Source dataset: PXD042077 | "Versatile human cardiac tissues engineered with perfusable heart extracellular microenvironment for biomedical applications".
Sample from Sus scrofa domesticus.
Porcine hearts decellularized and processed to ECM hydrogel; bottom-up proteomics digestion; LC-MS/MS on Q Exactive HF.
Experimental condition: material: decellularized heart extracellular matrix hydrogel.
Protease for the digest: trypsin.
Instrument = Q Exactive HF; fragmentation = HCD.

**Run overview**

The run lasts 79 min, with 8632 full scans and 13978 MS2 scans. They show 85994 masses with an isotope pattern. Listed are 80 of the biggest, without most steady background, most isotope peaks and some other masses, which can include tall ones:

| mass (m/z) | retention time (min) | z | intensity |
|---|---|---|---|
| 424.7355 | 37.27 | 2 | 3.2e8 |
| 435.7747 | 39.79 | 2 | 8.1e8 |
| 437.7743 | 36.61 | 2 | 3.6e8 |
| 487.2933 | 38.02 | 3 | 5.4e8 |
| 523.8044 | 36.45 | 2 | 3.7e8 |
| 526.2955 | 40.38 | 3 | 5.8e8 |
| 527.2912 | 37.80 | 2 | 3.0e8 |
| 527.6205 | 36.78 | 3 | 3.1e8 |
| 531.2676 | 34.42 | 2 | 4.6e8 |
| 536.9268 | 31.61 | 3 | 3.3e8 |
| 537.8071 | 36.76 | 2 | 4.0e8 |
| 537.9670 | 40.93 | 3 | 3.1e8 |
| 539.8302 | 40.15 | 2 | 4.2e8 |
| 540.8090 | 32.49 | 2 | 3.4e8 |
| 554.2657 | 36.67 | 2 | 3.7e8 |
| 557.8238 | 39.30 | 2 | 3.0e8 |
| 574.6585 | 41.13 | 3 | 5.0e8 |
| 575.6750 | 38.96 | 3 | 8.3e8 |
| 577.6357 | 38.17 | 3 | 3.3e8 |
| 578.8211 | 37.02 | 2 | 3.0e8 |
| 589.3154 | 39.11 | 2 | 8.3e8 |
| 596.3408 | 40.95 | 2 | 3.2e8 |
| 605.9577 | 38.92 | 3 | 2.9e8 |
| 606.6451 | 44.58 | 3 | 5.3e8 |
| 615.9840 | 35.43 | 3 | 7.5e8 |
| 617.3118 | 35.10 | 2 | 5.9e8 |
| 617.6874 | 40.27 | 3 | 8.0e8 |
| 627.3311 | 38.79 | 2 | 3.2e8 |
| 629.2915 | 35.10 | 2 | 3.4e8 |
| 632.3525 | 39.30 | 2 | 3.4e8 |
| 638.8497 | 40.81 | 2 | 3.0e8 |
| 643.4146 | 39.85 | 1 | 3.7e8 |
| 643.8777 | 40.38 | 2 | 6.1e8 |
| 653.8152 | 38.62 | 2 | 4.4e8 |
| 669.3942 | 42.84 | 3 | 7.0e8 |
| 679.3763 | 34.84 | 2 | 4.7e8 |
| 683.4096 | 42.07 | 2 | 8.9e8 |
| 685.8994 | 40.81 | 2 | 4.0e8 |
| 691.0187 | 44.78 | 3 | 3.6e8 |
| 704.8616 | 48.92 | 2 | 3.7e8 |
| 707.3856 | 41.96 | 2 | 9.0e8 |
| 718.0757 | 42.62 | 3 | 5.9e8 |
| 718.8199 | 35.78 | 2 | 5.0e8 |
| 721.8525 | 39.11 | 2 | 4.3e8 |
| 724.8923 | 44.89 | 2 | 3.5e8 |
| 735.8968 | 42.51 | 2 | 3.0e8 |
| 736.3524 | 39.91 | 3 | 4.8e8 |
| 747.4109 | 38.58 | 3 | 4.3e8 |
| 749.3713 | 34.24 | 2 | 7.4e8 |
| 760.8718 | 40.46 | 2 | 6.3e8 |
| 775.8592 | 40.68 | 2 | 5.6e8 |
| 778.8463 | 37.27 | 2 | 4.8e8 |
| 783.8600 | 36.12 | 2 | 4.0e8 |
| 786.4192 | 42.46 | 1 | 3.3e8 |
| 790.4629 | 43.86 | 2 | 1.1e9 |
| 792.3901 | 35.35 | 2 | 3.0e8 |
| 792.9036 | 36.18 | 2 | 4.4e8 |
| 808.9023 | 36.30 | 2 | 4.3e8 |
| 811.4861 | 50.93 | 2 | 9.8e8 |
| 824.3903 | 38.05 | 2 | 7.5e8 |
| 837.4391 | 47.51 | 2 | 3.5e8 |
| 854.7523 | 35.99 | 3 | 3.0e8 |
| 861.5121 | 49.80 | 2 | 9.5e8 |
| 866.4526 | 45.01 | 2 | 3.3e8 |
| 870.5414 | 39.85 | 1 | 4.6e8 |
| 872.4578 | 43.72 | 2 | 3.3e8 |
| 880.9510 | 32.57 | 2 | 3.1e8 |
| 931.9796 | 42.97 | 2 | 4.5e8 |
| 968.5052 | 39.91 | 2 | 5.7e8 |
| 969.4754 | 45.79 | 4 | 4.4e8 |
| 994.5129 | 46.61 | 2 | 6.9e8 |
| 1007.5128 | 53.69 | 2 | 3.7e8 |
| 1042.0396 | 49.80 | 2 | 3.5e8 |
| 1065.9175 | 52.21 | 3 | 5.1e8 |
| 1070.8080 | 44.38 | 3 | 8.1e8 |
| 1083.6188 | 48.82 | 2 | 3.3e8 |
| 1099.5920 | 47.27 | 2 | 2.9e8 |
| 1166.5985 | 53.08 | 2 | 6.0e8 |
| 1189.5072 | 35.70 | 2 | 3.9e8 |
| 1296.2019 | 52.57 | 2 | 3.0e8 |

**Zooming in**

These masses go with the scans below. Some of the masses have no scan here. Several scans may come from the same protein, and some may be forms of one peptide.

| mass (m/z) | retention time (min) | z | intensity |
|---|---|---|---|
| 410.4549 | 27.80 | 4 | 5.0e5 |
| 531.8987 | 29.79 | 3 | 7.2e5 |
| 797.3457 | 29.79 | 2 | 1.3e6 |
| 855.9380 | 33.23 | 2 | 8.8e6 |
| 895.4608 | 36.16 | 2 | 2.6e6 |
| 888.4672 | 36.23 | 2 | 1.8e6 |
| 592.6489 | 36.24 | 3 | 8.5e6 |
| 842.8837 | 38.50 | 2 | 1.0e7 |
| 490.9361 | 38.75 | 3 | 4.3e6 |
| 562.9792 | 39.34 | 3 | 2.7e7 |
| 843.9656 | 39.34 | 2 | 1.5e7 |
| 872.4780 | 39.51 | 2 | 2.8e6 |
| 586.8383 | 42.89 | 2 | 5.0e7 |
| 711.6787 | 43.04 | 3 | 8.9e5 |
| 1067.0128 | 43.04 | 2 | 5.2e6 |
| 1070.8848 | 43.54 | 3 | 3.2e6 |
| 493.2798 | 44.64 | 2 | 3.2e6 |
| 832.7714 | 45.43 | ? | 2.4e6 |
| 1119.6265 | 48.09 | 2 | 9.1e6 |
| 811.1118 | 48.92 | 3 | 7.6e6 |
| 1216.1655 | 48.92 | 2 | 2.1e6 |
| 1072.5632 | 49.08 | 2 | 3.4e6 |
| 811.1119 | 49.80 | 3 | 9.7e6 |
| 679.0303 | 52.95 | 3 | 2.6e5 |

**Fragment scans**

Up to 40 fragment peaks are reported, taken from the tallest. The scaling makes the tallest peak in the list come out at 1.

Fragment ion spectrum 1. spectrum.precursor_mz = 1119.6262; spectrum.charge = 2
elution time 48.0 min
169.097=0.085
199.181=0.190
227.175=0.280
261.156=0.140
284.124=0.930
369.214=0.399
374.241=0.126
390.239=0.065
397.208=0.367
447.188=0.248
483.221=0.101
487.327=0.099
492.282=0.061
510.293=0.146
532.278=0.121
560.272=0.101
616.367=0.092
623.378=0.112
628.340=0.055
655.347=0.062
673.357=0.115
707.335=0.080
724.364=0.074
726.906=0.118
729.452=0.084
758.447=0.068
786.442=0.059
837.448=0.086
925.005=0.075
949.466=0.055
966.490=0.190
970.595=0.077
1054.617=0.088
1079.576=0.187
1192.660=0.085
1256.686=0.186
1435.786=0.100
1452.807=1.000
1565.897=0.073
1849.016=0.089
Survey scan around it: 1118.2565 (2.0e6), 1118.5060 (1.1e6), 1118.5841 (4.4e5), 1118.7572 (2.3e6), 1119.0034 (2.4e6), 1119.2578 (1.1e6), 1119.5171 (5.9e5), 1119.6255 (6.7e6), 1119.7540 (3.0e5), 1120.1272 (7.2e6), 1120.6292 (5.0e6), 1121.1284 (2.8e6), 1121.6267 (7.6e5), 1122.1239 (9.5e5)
Matches:
- LLYPADIPVGNDQLLEILNK | 0.99
Protein: Periostin (POSTN, A0A8D1DPX1)
Marked peaks: 169.097 -> internal-PA, 199.181 -> a2+, 227.175 -> b2+, 261.156 -> y2+, 284.124 -> internal-PAD, 374.241 -> y3+, 390.239 -> b3+, 397.208 -> internal-PADI, 447.188 -> internal-YPAD, 483.221 -> internal-PVGND, 487.327 -> y4+, 616.367 -> y5+, 655.347 -> b6-H2O+, 673.357 -> b6+, 726.906 -> y13++, 729.452 -> y6+, 758.447 -> a7+, 786.442 -> b7+, 925.005 -> y17++, 970.595 -> y8+, 1256.686 -> y11+, 1435.786 -> y13-NH3+, 1452.807 -> y13+, 1565.897 -> y14+, 1849.016 -> y17+

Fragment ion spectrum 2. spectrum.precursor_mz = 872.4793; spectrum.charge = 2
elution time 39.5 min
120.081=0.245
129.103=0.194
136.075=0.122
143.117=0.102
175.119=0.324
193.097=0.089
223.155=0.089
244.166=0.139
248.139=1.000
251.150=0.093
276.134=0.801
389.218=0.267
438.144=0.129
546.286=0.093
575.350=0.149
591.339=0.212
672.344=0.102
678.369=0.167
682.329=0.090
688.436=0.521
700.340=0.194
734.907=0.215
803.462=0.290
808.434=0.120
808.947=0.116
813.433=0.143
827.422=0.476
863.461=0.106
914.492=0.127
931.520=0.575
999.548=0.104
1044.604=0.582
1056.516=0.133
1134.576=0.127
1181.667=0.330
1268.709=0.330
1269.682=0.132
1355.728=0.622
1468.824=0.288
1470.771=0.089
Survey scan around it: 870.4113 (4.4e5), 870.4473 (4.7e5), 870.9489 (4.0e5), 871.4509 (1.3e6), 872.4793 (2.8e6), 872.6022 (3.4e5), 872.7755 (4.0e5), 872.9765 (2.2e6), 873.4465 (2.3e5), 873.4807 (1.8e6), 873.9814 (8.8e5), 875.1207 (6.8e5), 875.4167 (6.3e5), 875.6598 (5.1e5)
Matches:
- (+57.02)-AFLSSHLQDLSTIVR | 0.80
Protein: a variant or close relative of Collagen alpha-1(XV) chain (A0A480QLU3), if the peptide is right
Marked peaks: 120.081 -> imm. F, 175.119 -> y1+, 223.155 -> internal-HL-CO, 248.139 -> a2+, 251.150 -> internal-HL, 276.134 -> b2+, 389.218 -> b3+, 575.350 -> y5+, 591.339 -> y10++, 672.344 -> a6+, 678.369 -> y12++, 682.329 -> b6-H2O+, 688.436 -> y6+, 700.340 -> b6+, 734.907 -> y13++, 803.462 -> y7+, 808.434 -> y14++, 813.433 -> b7+, 863.461 -> prec-H2O++, 914.492 -> y8-NH3+, 931.520 -> y8+, 1044.604 -> y9+, 1056.516 -> b9+, 1181.667 -> y10+, 1268.709 -> y11+, 1355.728 -> y12+, 1468.824 -> y13+, 1470.771 -> b13+

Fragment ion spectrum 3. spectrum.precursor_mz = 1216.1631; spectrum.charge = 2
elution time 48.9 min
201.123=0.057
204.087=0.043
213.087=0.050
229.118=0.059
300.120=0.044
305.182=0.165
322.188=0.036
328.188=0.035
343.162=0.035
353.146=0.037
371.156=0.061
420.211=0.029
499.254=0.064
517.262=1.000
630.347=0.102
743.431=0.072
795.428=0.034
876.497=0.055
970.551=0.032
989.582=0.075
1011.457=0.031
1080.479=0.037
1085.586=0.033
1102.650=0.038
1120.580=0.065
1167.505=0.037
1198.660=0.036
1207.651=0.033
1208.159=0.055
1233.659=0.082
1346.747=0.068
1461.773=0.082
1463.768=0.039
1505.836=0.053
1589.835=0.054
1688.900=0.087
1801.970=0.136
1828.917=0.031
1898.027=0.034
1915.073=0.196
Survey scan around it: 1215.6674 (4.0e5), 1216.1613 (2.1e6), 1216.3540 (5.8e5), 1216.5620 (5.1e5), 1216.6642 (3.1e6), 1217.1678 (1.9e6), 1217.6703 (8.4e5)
Matches:
- DIVTNNGVIH(+57.02)LIDQVLIPDSAK | 0.90
Protein: Periostin (POSTN, A0A8D1DPX1)
Marked peaks: 201.123 -> a2+, 213.087 -> internal-PD, 229.118 -> b2+, 300.120 -> internal-PDS, 305.182 -> y3+, 328.188 -> b3+, 343.162 -> internal-DQV, 371.156 -> internal-PDSA, 420.211 -> y4+, 499.254 -> y5-H2O+, 517.262 -> y5+, 630.347 -> y6+, 743.431 -> y7+, 795.428 -> b14++, 970.551 -> y9+, 1085.586 -> y10+, 1120.580 -> b10+, 1198.660 -> y11+, 1207.651 -> prec-NH3++, 1208.159 -> prec-NH3++ isotope, 1233.659 -> b11+, 1346.747 -> b12+, 1461.773 -> b13+, 1505.836 -> y13+, 1589.835 -> b14+, 1688.900 -> b15+, 1801.970 -> b16+, 1898.027 -> b17-NH3+, 1915.073 -> b17+

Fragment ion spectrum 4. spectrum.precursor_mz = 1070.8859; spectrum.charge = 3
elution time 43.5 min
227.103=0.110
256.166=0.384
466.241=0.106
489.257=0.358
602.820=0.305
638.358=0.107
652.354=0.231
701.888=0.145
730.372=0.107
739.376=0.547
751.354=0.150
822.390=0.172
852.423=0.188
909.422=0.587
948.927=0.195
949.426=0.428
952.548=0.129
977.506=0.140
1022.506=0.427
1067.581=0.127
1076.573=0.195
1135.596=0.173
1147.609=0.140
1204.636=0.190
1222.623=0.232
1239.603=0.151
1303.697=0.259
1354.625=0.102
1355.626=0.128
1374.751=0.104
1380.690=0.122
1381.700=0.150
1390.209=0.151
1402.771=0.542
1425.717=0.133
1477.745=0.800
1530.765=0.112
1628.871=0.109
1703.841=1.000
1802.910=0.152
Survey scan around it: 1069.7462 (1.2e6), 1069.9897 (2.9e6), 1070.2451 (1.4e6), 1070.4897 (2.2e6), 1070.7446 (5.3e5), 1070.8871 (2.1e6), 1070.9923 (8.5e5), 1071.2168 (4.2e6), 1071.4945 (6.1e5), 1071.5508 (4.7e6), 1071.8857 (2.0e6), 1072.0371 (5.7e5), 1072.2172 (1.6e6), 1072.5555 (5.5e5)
Matches:
- AALAGGTTMIIDH(+57.02)VVPEPGTSLLSAFDQWR | 0.20
- AALAGGTTM(+57.02)IIDHVVPEPGTSLLSAFDQWR | 0.05
Protein: Dihydropyrimidinase-related protein 2 (DPYSL2, F1RJT3), if the peptide is right
Marked peaks (first sequence): 227.103 -> internal-PE, 256.166 -> b3+, 489.257 -> y3+, 730.372 -> y13-H2O++, 739.376 -> y13++, 751.354 -> y5+, 822.390 -> y6+, 852.423 -> y15++, 909.422 -> y7+, 1022.506 -> y8+, 1135.596 -> y9+, 1222.623 -> y10+, 1380.690 -> y12+, 1381.700 -> y12+ isotope, 1425.717 -> b28++, 1477.745 -> y13+, 1703.841 -> y15+, 1802.910 -> y16+

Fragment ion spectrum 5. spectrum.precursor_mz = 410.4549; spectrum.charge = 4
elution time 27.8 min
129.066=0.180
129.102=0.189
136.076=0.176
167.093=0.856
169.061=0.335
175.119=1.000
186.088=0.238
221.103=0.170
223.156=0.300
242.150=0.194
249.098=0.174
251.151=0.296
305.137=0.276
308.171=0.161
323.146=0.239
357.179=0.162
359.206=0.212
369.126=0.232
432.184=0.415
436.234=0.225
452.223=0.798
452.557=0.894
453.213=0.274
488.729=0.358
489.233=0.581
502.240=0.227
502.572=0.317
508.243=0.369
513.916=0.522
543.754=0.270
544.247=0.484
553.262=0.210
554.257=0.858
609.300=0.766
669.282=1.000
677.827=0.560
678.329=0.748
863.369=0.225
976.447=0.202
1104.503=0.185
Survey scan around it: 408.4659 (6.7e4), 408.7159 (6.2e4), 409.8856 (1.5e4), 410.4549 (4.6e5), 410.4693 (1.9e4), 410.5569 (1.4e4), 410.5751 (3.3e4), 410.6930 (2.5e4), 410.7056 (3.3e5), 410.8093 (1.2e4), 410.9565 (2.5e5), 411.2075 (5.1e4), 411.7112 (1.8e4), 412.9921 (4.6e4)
Matches: unidentified

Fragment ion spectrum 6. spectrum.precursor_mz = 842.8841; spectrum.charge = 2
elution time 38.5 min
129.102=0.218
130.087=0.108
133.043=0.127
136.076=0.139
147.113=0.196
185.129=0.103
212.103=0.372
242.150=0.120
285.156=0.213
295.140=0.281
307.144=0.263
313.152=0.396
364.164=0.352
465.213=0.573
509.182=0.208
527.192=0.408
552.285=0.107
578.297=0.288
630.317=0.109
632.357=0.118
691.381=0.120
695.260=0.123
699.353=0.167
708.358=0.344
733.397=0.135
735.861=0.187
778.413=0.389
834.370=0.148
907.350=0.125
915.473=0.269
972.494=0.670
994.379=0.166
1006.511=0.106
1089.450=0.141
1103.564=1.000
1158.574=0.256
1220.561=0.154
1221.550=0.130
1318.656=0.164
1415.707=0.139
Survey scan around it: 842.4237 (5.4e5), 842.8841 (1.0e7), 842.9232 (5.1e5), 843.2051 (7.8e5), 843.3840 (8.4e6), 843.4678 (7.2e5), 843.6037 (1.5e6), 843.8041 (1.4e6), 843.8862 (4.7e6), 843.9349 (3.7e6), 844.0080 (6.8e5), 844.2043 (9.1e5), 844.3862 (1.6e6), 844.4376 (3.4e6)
Matches: unassigned

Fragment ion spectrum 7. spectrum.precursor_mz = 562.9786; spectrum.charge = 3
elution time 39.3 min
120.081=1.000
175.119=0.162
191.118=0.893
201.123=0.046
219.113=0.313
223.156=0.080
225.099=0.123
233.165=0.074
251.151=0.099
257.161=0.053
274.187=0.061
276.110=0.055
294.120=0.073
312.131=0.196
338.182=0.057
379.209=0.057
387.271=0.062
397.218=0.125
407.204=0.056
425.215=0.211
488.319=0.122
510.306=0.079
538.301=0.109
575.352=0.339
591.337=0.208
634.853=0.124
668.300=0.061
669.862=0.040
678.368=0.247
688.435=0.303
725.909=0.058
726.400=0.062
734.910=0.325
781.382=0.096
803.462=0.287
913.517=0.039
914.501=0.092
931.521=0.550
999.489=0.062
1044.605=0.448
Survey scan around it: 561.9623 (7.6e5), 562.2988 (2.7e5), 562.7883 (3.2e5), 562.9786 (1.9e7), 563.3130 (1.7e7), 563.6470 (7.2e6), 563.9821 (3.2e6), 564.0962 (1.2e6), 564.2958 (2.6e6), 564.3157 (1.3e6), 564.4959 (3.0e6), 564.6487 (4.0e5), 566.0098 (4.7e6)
Matches:
- AFLSSHLQDLSTIVR | 0.99
Protein: a variant or close relative of Collagen alpha-1(XV) chain (A0A480QLU3)
Marked peaks: 120.081 -> imm. F, 175.119 -> y1+, 191.118 -> a2+, 201.123 -> internal-LS, 219.113 -> b2+, 223.156 -> internal-HL-CO, 225.099 -> internal-SH, 251.151 -> internal-HL, 257.161 -> y2-NH3+, 274.187 -> y2+, 294.120 -> internal-SSH-H2O, 312.131 -> internal-SSH, 338.182 -> internal-SHL, 379.209 -> internal-HLQ, 387.271 -> y3+, 425.215 -> internal-LSSH, 488.319 -> y4+, 575.352 -> y5+, 591.337 -> y10++, 634.853 -> y11++, 678.368 -> y12++, 688.435 -> y6+, 725.909 -> y13-H2O++, 726.400 -> y13-NH3++, 734.910 -> y13++, 803.462 -> y7+, 913.517 -> y8-H2O+, 914.501 -> y8-NH3+, 931.521 -> y8+, 999.489 -> b9+, 1044.605 -> y9+

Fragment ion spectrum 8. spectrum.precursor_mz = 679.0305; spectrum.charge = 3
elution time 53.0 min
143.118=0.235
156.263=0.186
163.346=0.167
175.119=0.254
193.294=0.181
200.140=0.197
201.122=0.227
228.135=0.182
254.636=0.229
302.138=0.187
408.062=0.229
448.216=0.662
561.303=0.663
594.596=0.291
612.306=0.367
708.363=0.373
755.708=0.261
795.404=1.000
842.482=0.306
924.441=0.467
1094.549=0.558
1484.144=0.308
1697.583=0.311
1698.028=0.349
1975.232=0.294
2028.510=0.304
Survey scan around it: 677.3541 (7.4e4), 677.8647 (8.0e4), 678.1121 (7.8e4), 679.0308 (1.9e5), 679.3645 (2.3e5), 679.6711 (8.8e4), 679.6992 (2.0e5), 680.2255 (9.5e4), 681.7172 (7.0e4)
Matches:
- VTNLSDIVVGLESFIGSER | 0.90
Protein: Elongator complex protein 4 (ELP4, A0A4X1SV64)
Marked peaks: 175.119 -> y1+, 200.140 -> internal-NL-CO, 201.122 -> b2+, 228.135 -> internal-NL, 448.216 -> y4+, 561.303 -> y5+, 612.306 -> b6-H2O+, 708.363 -> y6+, 795.404 -> y7+, 924.441 -> y8+, 1094.549 -> y10+

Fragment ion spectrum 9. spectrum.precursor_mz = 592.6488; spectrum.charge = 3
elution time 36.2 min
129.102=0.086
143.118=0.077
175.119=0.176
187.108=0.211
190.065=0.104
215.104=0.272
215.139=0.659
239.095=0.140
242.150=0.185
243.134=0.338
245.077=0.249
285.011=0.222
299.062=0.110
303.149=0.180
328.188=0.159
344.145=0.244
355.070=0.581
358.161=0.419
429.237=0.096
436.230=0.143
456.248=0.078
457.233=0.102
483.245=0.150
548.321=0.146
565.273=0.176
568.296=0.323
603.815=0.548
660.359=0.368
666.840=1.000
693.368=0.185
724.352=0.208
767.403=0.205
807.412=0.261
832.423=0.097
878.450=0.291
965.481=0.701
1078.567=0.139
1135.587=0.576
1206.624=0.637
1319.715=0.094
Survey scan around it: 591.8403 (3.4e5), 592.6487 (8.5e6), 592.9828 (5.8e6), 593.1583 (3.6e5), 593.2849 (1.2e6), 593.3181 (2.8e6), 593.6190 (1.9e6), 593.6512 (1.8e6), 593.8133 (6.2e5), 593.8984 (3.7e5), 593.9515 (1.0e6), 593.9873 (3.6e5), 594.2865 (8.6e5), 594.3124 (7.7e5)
Matches:
- IEDVIAGLSANKENFR | 0.99
Protein: Pleckstrin homology domain-containing family A member 7 (PLEKHA7, A0A8D1ETR1)
Marked peaks: 175.119 -> y1+, 187.108 -> internal-DV-CO, 215.104 -> internal-DV, 215.139 -> a2+, 242.150 -> internal-IAG, 243.134 -> b2+, 245.077 -> internal-ED, 328.188 -> internal-DVI, 344.145 -> internal-EDV, 358.161 -> b3+, 429.237 -> a4+, 436.230 -> y3+, 457.233 -> b4+, 483.245 -> y8++, 565.273 -> y4+, 568.296 -> y10++, 603.815 -> y11++, 660.359 -> y12++, 693.368 -> y5+, 767.403 -> y14++, 807.412 -> y6+, 878.450 -> y7+, 965.481 -> y8+, 1078.567 -> y9+, 1135.587 -> y10+, 1206.624 -> y11+, 1319.715 -> y12+

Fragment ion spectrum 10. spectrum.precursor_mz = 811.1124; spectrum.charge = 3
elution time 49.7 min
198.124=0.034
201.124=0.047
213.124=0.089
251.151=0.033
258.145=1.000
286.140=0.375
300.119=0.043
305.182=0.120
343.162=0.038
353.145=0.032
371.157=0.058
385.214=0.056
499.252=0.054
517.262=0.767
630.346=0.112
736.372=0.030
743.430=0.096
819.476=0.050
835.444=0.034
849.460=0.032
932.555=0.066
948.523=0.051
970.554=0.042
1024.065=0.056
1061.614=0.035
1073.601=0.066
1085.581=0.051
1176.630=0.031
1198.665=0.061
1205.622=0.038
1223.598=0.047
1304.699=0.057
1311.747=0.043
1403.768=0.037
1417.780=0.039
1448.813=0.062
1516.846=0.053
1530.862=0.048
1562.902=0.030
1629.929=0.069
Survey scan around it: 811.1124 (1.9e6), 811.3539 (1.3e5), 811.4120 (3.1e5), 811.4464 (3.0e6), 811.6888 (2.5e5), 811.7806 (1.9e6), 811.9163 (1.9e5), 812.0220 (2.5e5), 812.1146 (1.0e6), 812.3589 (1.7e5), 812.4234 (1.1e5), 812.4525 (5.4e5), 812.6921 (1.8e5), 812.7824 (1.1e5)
Same neutral mass as scan 3, in a different charge state. A modification may sit on another residue here, which would move the fragments between the two sites. The peaks in common include that scan's y3+, y5+, y6+, y7+, y9+, y10+ and y11+.
Matches:
- (+57.02)-DIVTNNGVIHLIDQVLIPDSAK | 0.70
Protein: Periostin (POSTN, A0A8D1DPX1), if the peptide is right
Marked peaks: 201.124 -> y2-NH3+, 251.151 -> internal-IH, 258.145 -> a2+, 286.140 -> b2+, 300.119 -> internal-PDS, 305.182 -> y3+, 343.162 -> internal-DQV, 371.157 -> internal-PDSA, 499.252 -> y5-H2O+, 517.262 -> y5+, 630.346 -> y6+, 743.430 -> y7+, 970.554 -> y9+, 1024.065 -> y19++, 1073.601 -> y20++, 1085.581 -> y10+, 1198.665 -> y11+, 1311.747 -> y12+, 1448.813 -> y13+

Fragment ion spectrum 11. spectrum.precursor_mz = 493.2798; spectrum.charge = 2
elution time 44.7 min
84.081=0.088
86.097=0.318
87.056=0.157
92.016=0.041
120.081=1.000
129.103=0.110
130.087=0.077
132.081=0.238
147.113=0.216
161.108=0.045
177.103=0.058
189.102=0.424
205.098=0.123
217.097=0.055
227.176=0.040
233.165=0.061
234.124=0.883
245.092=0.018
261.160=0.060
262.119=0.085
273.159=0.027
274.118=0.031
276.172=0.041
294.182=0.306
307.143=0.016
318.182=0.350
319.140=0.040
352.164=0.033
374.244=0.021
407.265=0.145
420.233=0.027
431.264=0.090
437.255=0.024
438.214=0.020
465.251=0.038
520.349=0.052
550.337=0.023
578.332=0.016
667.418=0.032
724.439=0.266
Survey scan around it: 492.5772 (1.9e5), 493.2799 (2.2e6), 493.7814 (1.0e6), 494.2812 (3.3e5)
Matches:
- (+57.02)-GFGFILFK | 0.70
Protein: Heterogeneous nuclear ribonucleoprotein A/B (A0A8D0PR12), if the peptide is right
Marked peaks: 84.081 -> imm. K-NH3, 86.097 -> imm. L/I, 87.056 -> a1+, 120.081 -> imm. F, 129.103 -> y1-H2O+, 130.087 -> y1-NH3+, 147.113 -> y1+, 177.103 -> internal-FG-CO, 205.098 -> internal-FG, 227.176 -> internal-IL, 233.165 -> internal-FI-CO, 234.124 -> a2+, 261.160 -> internal-FI, 262.119 -> b2+, 276.172 -> y2-H2O+, 294.182 -> y2+, 318.182 -> internal-GFI, 319.140 -> b3+, 352.164 -> internal-FGF, 374.244 -> internal-FIL, 407.265 -> y3+, 431.264 -> internal-GFIL, 465.251 -> internal-FGFI, 520.349 -> y4+, 667.418 -> y5+, 724.439 -> y6+

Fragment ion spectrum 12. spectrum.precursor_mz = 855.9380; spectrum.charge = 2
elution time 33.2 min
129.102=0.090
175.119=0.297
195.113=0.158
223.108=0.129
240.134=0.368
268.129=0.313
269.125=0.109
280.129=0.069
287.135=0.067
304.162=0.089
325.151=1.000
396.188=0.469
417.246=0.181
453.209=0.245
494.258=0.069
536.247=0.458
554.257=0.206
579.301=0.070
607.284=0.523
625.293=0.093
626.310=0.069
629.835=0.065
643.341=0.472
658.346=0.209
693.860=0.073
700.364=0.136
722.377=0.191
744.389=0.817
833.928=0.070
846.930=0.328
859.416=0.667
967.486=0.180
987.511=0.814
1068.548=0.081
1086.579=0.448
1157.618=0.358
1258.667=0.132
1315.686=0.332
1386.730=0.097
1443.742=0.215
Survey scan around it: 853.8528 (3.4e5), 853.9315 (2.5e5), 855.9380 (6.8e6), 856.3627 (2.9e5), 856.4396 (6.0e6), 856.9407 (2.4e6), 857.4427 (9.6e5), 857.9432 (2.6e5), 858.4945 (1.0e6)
Matches:
- KLRPREC(+57.02)EPEPGSR | 0.25
- (+57.02)-ANKHSSVLERDNQR | 0.05
- ANKH(+57.02)SSVLERDNQR | 0.05
- ANKHSSVLE(+57.02)RDNQR | 0.05
Marked peaks (first sequence): 175.119 -> y1+, 625.293 -> y6-NH3+, 846.930 -> prec-H2O++

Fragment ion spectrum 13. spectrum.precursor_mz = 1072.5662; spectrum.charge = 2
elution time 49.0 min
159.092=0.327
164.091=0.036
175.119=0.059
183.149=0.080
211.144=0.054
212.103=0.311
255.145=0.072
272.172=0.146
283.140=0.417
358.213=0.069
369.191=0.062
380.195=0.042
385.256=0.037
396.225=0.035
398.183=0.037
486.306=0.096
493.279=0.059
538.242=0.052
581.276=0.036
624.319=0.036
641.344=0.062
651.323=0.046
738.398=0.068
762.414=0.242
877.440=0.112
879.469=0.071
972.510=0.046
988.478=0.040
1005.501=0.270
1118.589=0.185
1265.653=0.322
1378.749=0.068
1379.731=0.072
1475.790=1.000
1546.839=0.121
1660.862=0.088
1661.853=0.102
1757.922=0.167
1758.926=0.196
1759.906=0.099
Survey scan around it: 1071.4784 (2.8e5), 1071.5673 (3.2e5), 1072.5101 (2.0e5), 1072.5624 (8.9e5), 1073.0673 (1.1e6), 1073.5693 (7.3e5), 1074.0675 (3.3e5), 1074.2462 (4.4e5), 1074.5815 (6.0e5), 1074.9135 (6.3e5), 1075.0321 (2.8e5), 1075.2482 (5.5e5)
Matches:
- LSWPNAPIFIQDFETLPR | 0.99
Protein: von Willebrand factor (VWF, Q28833)
Marked peaks: 159.092 -> imm. W, 175.119 -> y1+, 183.149 -> internal-PI-CO, 211.144 -> internal-PI, 212.103 -> internal-PN, 255.145 -> y2-NH3+, 272.172 -> y2+, 283.140 -> internal-PNA, 358.213 -> internal-PIF, 369.191 -> b3-H2O+, 380.195 -> internal-PNAP, 385.256 -> y3+, 396.225 -> internal-NAPI, 398.183 -> internal-WPN, 486.306 -> y4+, 493.279 -> internal-PNAPI, 581.276 -> b5-NH3+, 624.319 -> y10-H2O++, 651.323 -> b6-H2O+, 738.398 -> y12++, 762.414 -> y6+, 877.440 -> y7+, 879.469 -> b8+, 972.510 -> y16++, 988.478 -> y8-NH3+, 1005.501 -> y8+, 1118.589 -> y9+, 1265.653 -> y10+, 1378.749 -> y11+, 1475.790 -> y12+, 1546.839 -> y13+, 1660.862 -> y14+, 1661.853 -> y14+ isotope, 1757.922 -> y15+, 1758.926 -> y15+ isotope

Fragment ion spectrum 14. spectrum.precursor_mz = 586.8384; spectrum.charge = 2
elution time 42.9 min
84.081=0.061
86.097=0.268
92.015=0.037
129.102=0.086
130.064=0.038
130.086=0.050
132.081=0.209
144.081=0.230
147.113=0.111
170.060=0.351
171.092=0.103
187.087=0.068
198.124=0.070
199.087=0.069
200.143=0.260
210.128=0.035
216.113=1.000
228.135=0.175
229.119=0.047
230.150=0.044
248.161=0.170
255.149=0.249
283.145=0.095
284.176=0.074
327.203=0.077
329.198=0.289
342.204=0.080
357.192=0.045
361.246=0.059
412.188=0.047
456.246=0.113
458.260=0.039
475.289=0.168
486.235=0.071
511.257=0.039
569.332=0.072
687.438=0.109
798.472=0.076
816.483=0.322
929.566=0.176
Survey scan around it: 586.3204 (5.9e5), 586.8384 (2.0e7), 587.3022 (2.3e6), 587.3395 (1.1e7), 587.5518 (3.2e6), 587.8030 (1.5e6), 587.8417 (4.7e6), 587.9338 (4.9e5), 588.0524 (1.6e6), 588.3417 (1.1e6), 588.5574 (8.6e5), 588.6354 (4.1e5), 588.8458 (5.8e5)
Matches: unknown

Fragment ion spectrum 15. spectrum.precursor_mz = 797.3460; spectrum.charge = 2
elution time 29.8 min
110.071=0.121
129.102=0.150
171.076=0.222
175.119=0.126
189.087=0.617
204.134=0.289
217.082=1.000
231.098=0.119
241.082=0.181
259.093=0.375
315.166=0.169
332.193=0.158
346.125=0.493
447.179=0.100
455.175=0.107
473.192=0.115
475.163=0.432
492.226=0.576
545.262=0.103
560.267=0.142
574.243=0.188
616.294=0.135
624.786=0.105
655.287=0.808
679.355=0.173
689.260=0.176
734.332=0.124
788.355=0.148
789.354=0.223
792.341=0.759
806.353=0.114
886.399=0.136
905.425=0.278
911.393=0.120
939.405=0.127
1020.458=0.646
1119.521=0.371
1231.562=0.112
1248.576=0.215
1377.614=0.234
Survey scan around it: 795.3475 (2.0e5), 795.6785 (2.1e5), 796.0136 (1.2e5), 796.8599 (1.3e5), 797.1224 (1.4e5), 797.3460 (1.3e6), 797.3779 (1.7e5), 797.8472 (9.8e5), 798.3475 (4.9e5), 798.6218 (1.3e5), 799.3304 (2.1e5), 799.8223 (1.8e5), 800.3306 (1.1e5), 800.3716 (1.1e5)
Matches:
- SEEEVDIHYC(+57.02)QGK | 0.99
Protein: von Willebrand factor (VWF, Q28833)
Marked peaks: 110.071 -> imm. H, 129.102 -> y1-H2O+, 189.087 -> a2+, 204.134 -> y2+, 217.082 -> b2+, 231.098 -> internal-EE-CO, 241.082 -> internal-EE-H2O, 259.093 -> internal-EE, 315.166 -> y3-NH3+, 332.193 -> y3+, 346.125 -> b3+, 473.192 -> internal-EEVD, 475.163 -> b4+, 492.226 -> y4+, 560.267 -> y9++, 574.243 -> b5+, 624.786 -> y10++, 655.287 -> y5+, 689.260 -> b6+, 788.355 -> prec-H2O++, 792.341 -> y6+, 905.425 -> y7+, 939.405 -> b8+, 1020.458 -> y8+, 1119.521 -> y9+, 1231.562 -> y10-NH3+, 1248.576 -> y10+, 1377.614 -> y11+

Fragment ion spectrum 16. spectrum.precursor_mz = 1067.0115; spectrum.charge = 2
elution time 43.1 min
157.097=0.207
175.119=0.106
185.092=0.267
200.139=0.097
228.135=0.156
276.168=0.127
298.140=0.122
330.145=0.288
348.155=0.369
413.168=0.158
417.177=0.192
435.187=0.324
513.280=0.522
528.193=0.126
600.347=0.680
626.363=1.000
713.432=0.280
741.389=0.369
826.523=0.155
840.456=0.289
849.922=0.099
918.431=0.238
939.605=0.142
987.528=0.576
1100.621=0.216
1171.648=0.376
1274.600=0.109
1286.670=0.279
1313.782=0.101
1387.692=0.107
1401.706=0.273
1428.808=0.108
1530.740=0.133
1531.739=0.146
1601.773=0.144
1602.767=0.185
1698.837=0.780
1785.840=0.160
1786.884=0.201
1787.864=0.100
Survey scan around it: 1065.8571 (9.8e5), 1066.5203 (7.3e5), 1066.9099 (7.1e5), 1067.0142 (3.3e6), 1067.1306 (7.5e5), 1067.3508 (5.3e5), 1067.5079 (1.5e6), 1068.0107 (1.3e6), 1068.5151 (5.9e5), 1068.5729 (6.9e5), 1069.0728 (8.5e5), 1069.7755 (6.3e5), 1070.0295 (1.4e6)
Matches:
- SPYSPAEDDALFVDLPSGPR | 0.99
Protein: Pleckstrin homology domain-containing family A member 7 (PLEKHA7, A0A8D1ETR1)
Marked peaks: 157.097 -> a2+, 175.119 -> y1+, 185.092 -> b2+, 298.140 -> internal-PAE, 330.145 -> b3-H2O+, 348.155 -> b3+, 413.168 -> internal-PAED, 417.177 -> b4-H2O+, 435.187 -> b4+, 513.280 -> y5+, 528.193 -> internal-PAEDD, 626.363 -> y6+, 741.389 -> y7+, 840.456 -> y8+, 849.922 -> y16++, 987.528 -> y9+, 1100.621 -> y10+, 1171.648 -> y11+, 1286.670 -> y12+, 1401.706 -> y13+, 1530.740 -> y14+, 1531.739 -> y14+ isotope, 1601.773 -> y15+, 1602.767 -> y15+ isotope, 1698.837 -> y16+

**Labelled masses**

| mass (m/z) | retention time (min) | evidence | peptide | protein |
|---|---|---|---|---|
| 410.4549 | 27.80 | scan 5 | unknown | - |
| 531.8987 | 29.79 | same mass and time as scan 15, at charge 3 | SEEEVDIHYC(+57.02)QGK | VWF |
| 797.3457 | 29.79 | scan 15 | SEEEVDIHYC(+57.02)QGK | VWF |
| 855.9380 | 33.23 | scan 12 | KLRPREC(+57.02)EPEPGSR (only a guess) | - |
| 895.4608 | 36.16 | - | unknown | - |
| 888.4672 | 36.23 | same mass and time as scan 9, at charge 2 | IEDVIAGLSANKENFR | PLEKHA7 |
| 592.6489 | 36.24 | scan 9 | IEDVIAGLSANKENFR | PLEKHA7 |
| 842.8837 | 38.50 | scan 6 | unknown | - |
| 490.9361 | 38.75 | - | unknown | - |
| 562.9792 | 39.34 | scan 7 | AFLSSHLQDLSTIVR | a variant or close relative of Collagen alpha-1(XV) chain (A0A480QLU3) |
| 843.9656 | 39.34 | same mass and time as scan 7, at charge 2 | AFLSSHLQDLSTIVR | a variant or close relative of Collagen alpha-1(XV) chain (A0A480QLU3) |
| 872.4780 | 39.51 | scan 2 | (+57.02)-AFLSSHLQDLSTIVR (uncertain) | a variant or close relative of Collagen alpha-1(XV) chain (A0A480QLU3), if the peptide is right |
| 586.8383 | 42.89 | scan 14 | unknown | - |
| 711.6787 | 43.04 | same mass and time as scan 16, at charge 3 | SPYSPAEDDALFVDLPSGPR | PLEKHA7 |
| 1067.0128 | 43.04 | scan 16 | SPYSPAEDDALFVDLPSGPR | PLEKHA7 |
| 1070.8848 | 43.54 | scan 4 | AALAGGTTMIIDH(+57.02)VVPEPGTSLLSAFDQWR (only a guess) | DPYSL2, if the peptide is right |
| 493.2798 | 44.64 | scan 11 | (+57.02)-GFGFILFK (uncertain) | Heterogeneous nuclear ribonucleoprotein A/B (A0A8D0PR12), if the peptide is right |
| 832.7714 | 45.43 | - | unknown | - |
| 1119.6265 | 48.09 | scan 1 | LLYPADIPVGNDQLLEILNK | POSTN |
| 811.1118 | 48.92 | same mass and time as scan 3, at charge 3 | DIVTNNGVIH(+57.02)LIDQVLIPDSAK | POSTN |
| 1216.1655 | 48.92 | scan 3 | DIVTNNGVIH(+57.02)LIDQVLIPDSAK | POSTN |
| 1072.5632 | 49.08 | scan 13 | LSWPNAPIFIQDFETLPR | VWF |
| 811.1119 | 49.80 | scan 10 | (+57.02)-DIVTNNGVIHLIDQVLIPDSAK (uncertain) | POSTN, if the peptide is right |
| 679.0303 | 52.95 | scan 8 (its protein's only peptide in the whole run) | VTNLSDIVVGLESFIGSER | ELP4 (rests on one peptide) |

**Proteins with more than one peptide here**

- Scans 1 and 3: 2 peptides of Periostin (POSTN, A0A8D1DPX1). These scans cover residues 350-371 and 627-646 of its 902 residues. Scan 10 may belong here too.
- Scans 9 and 16: 2 peptides of Pleckstrin homology domain-containing family A member 7 (PLEKHA7, A0A8D1ETR1). These scans cover residues 408-427 and 860-875 of its 1342 residues.
- Scans 13 and 15: 2 peptides of von Willebrand factor (VWF, Q28833). These scans cover residues 1311-1328 and 2410-2422 of its 2482 residues.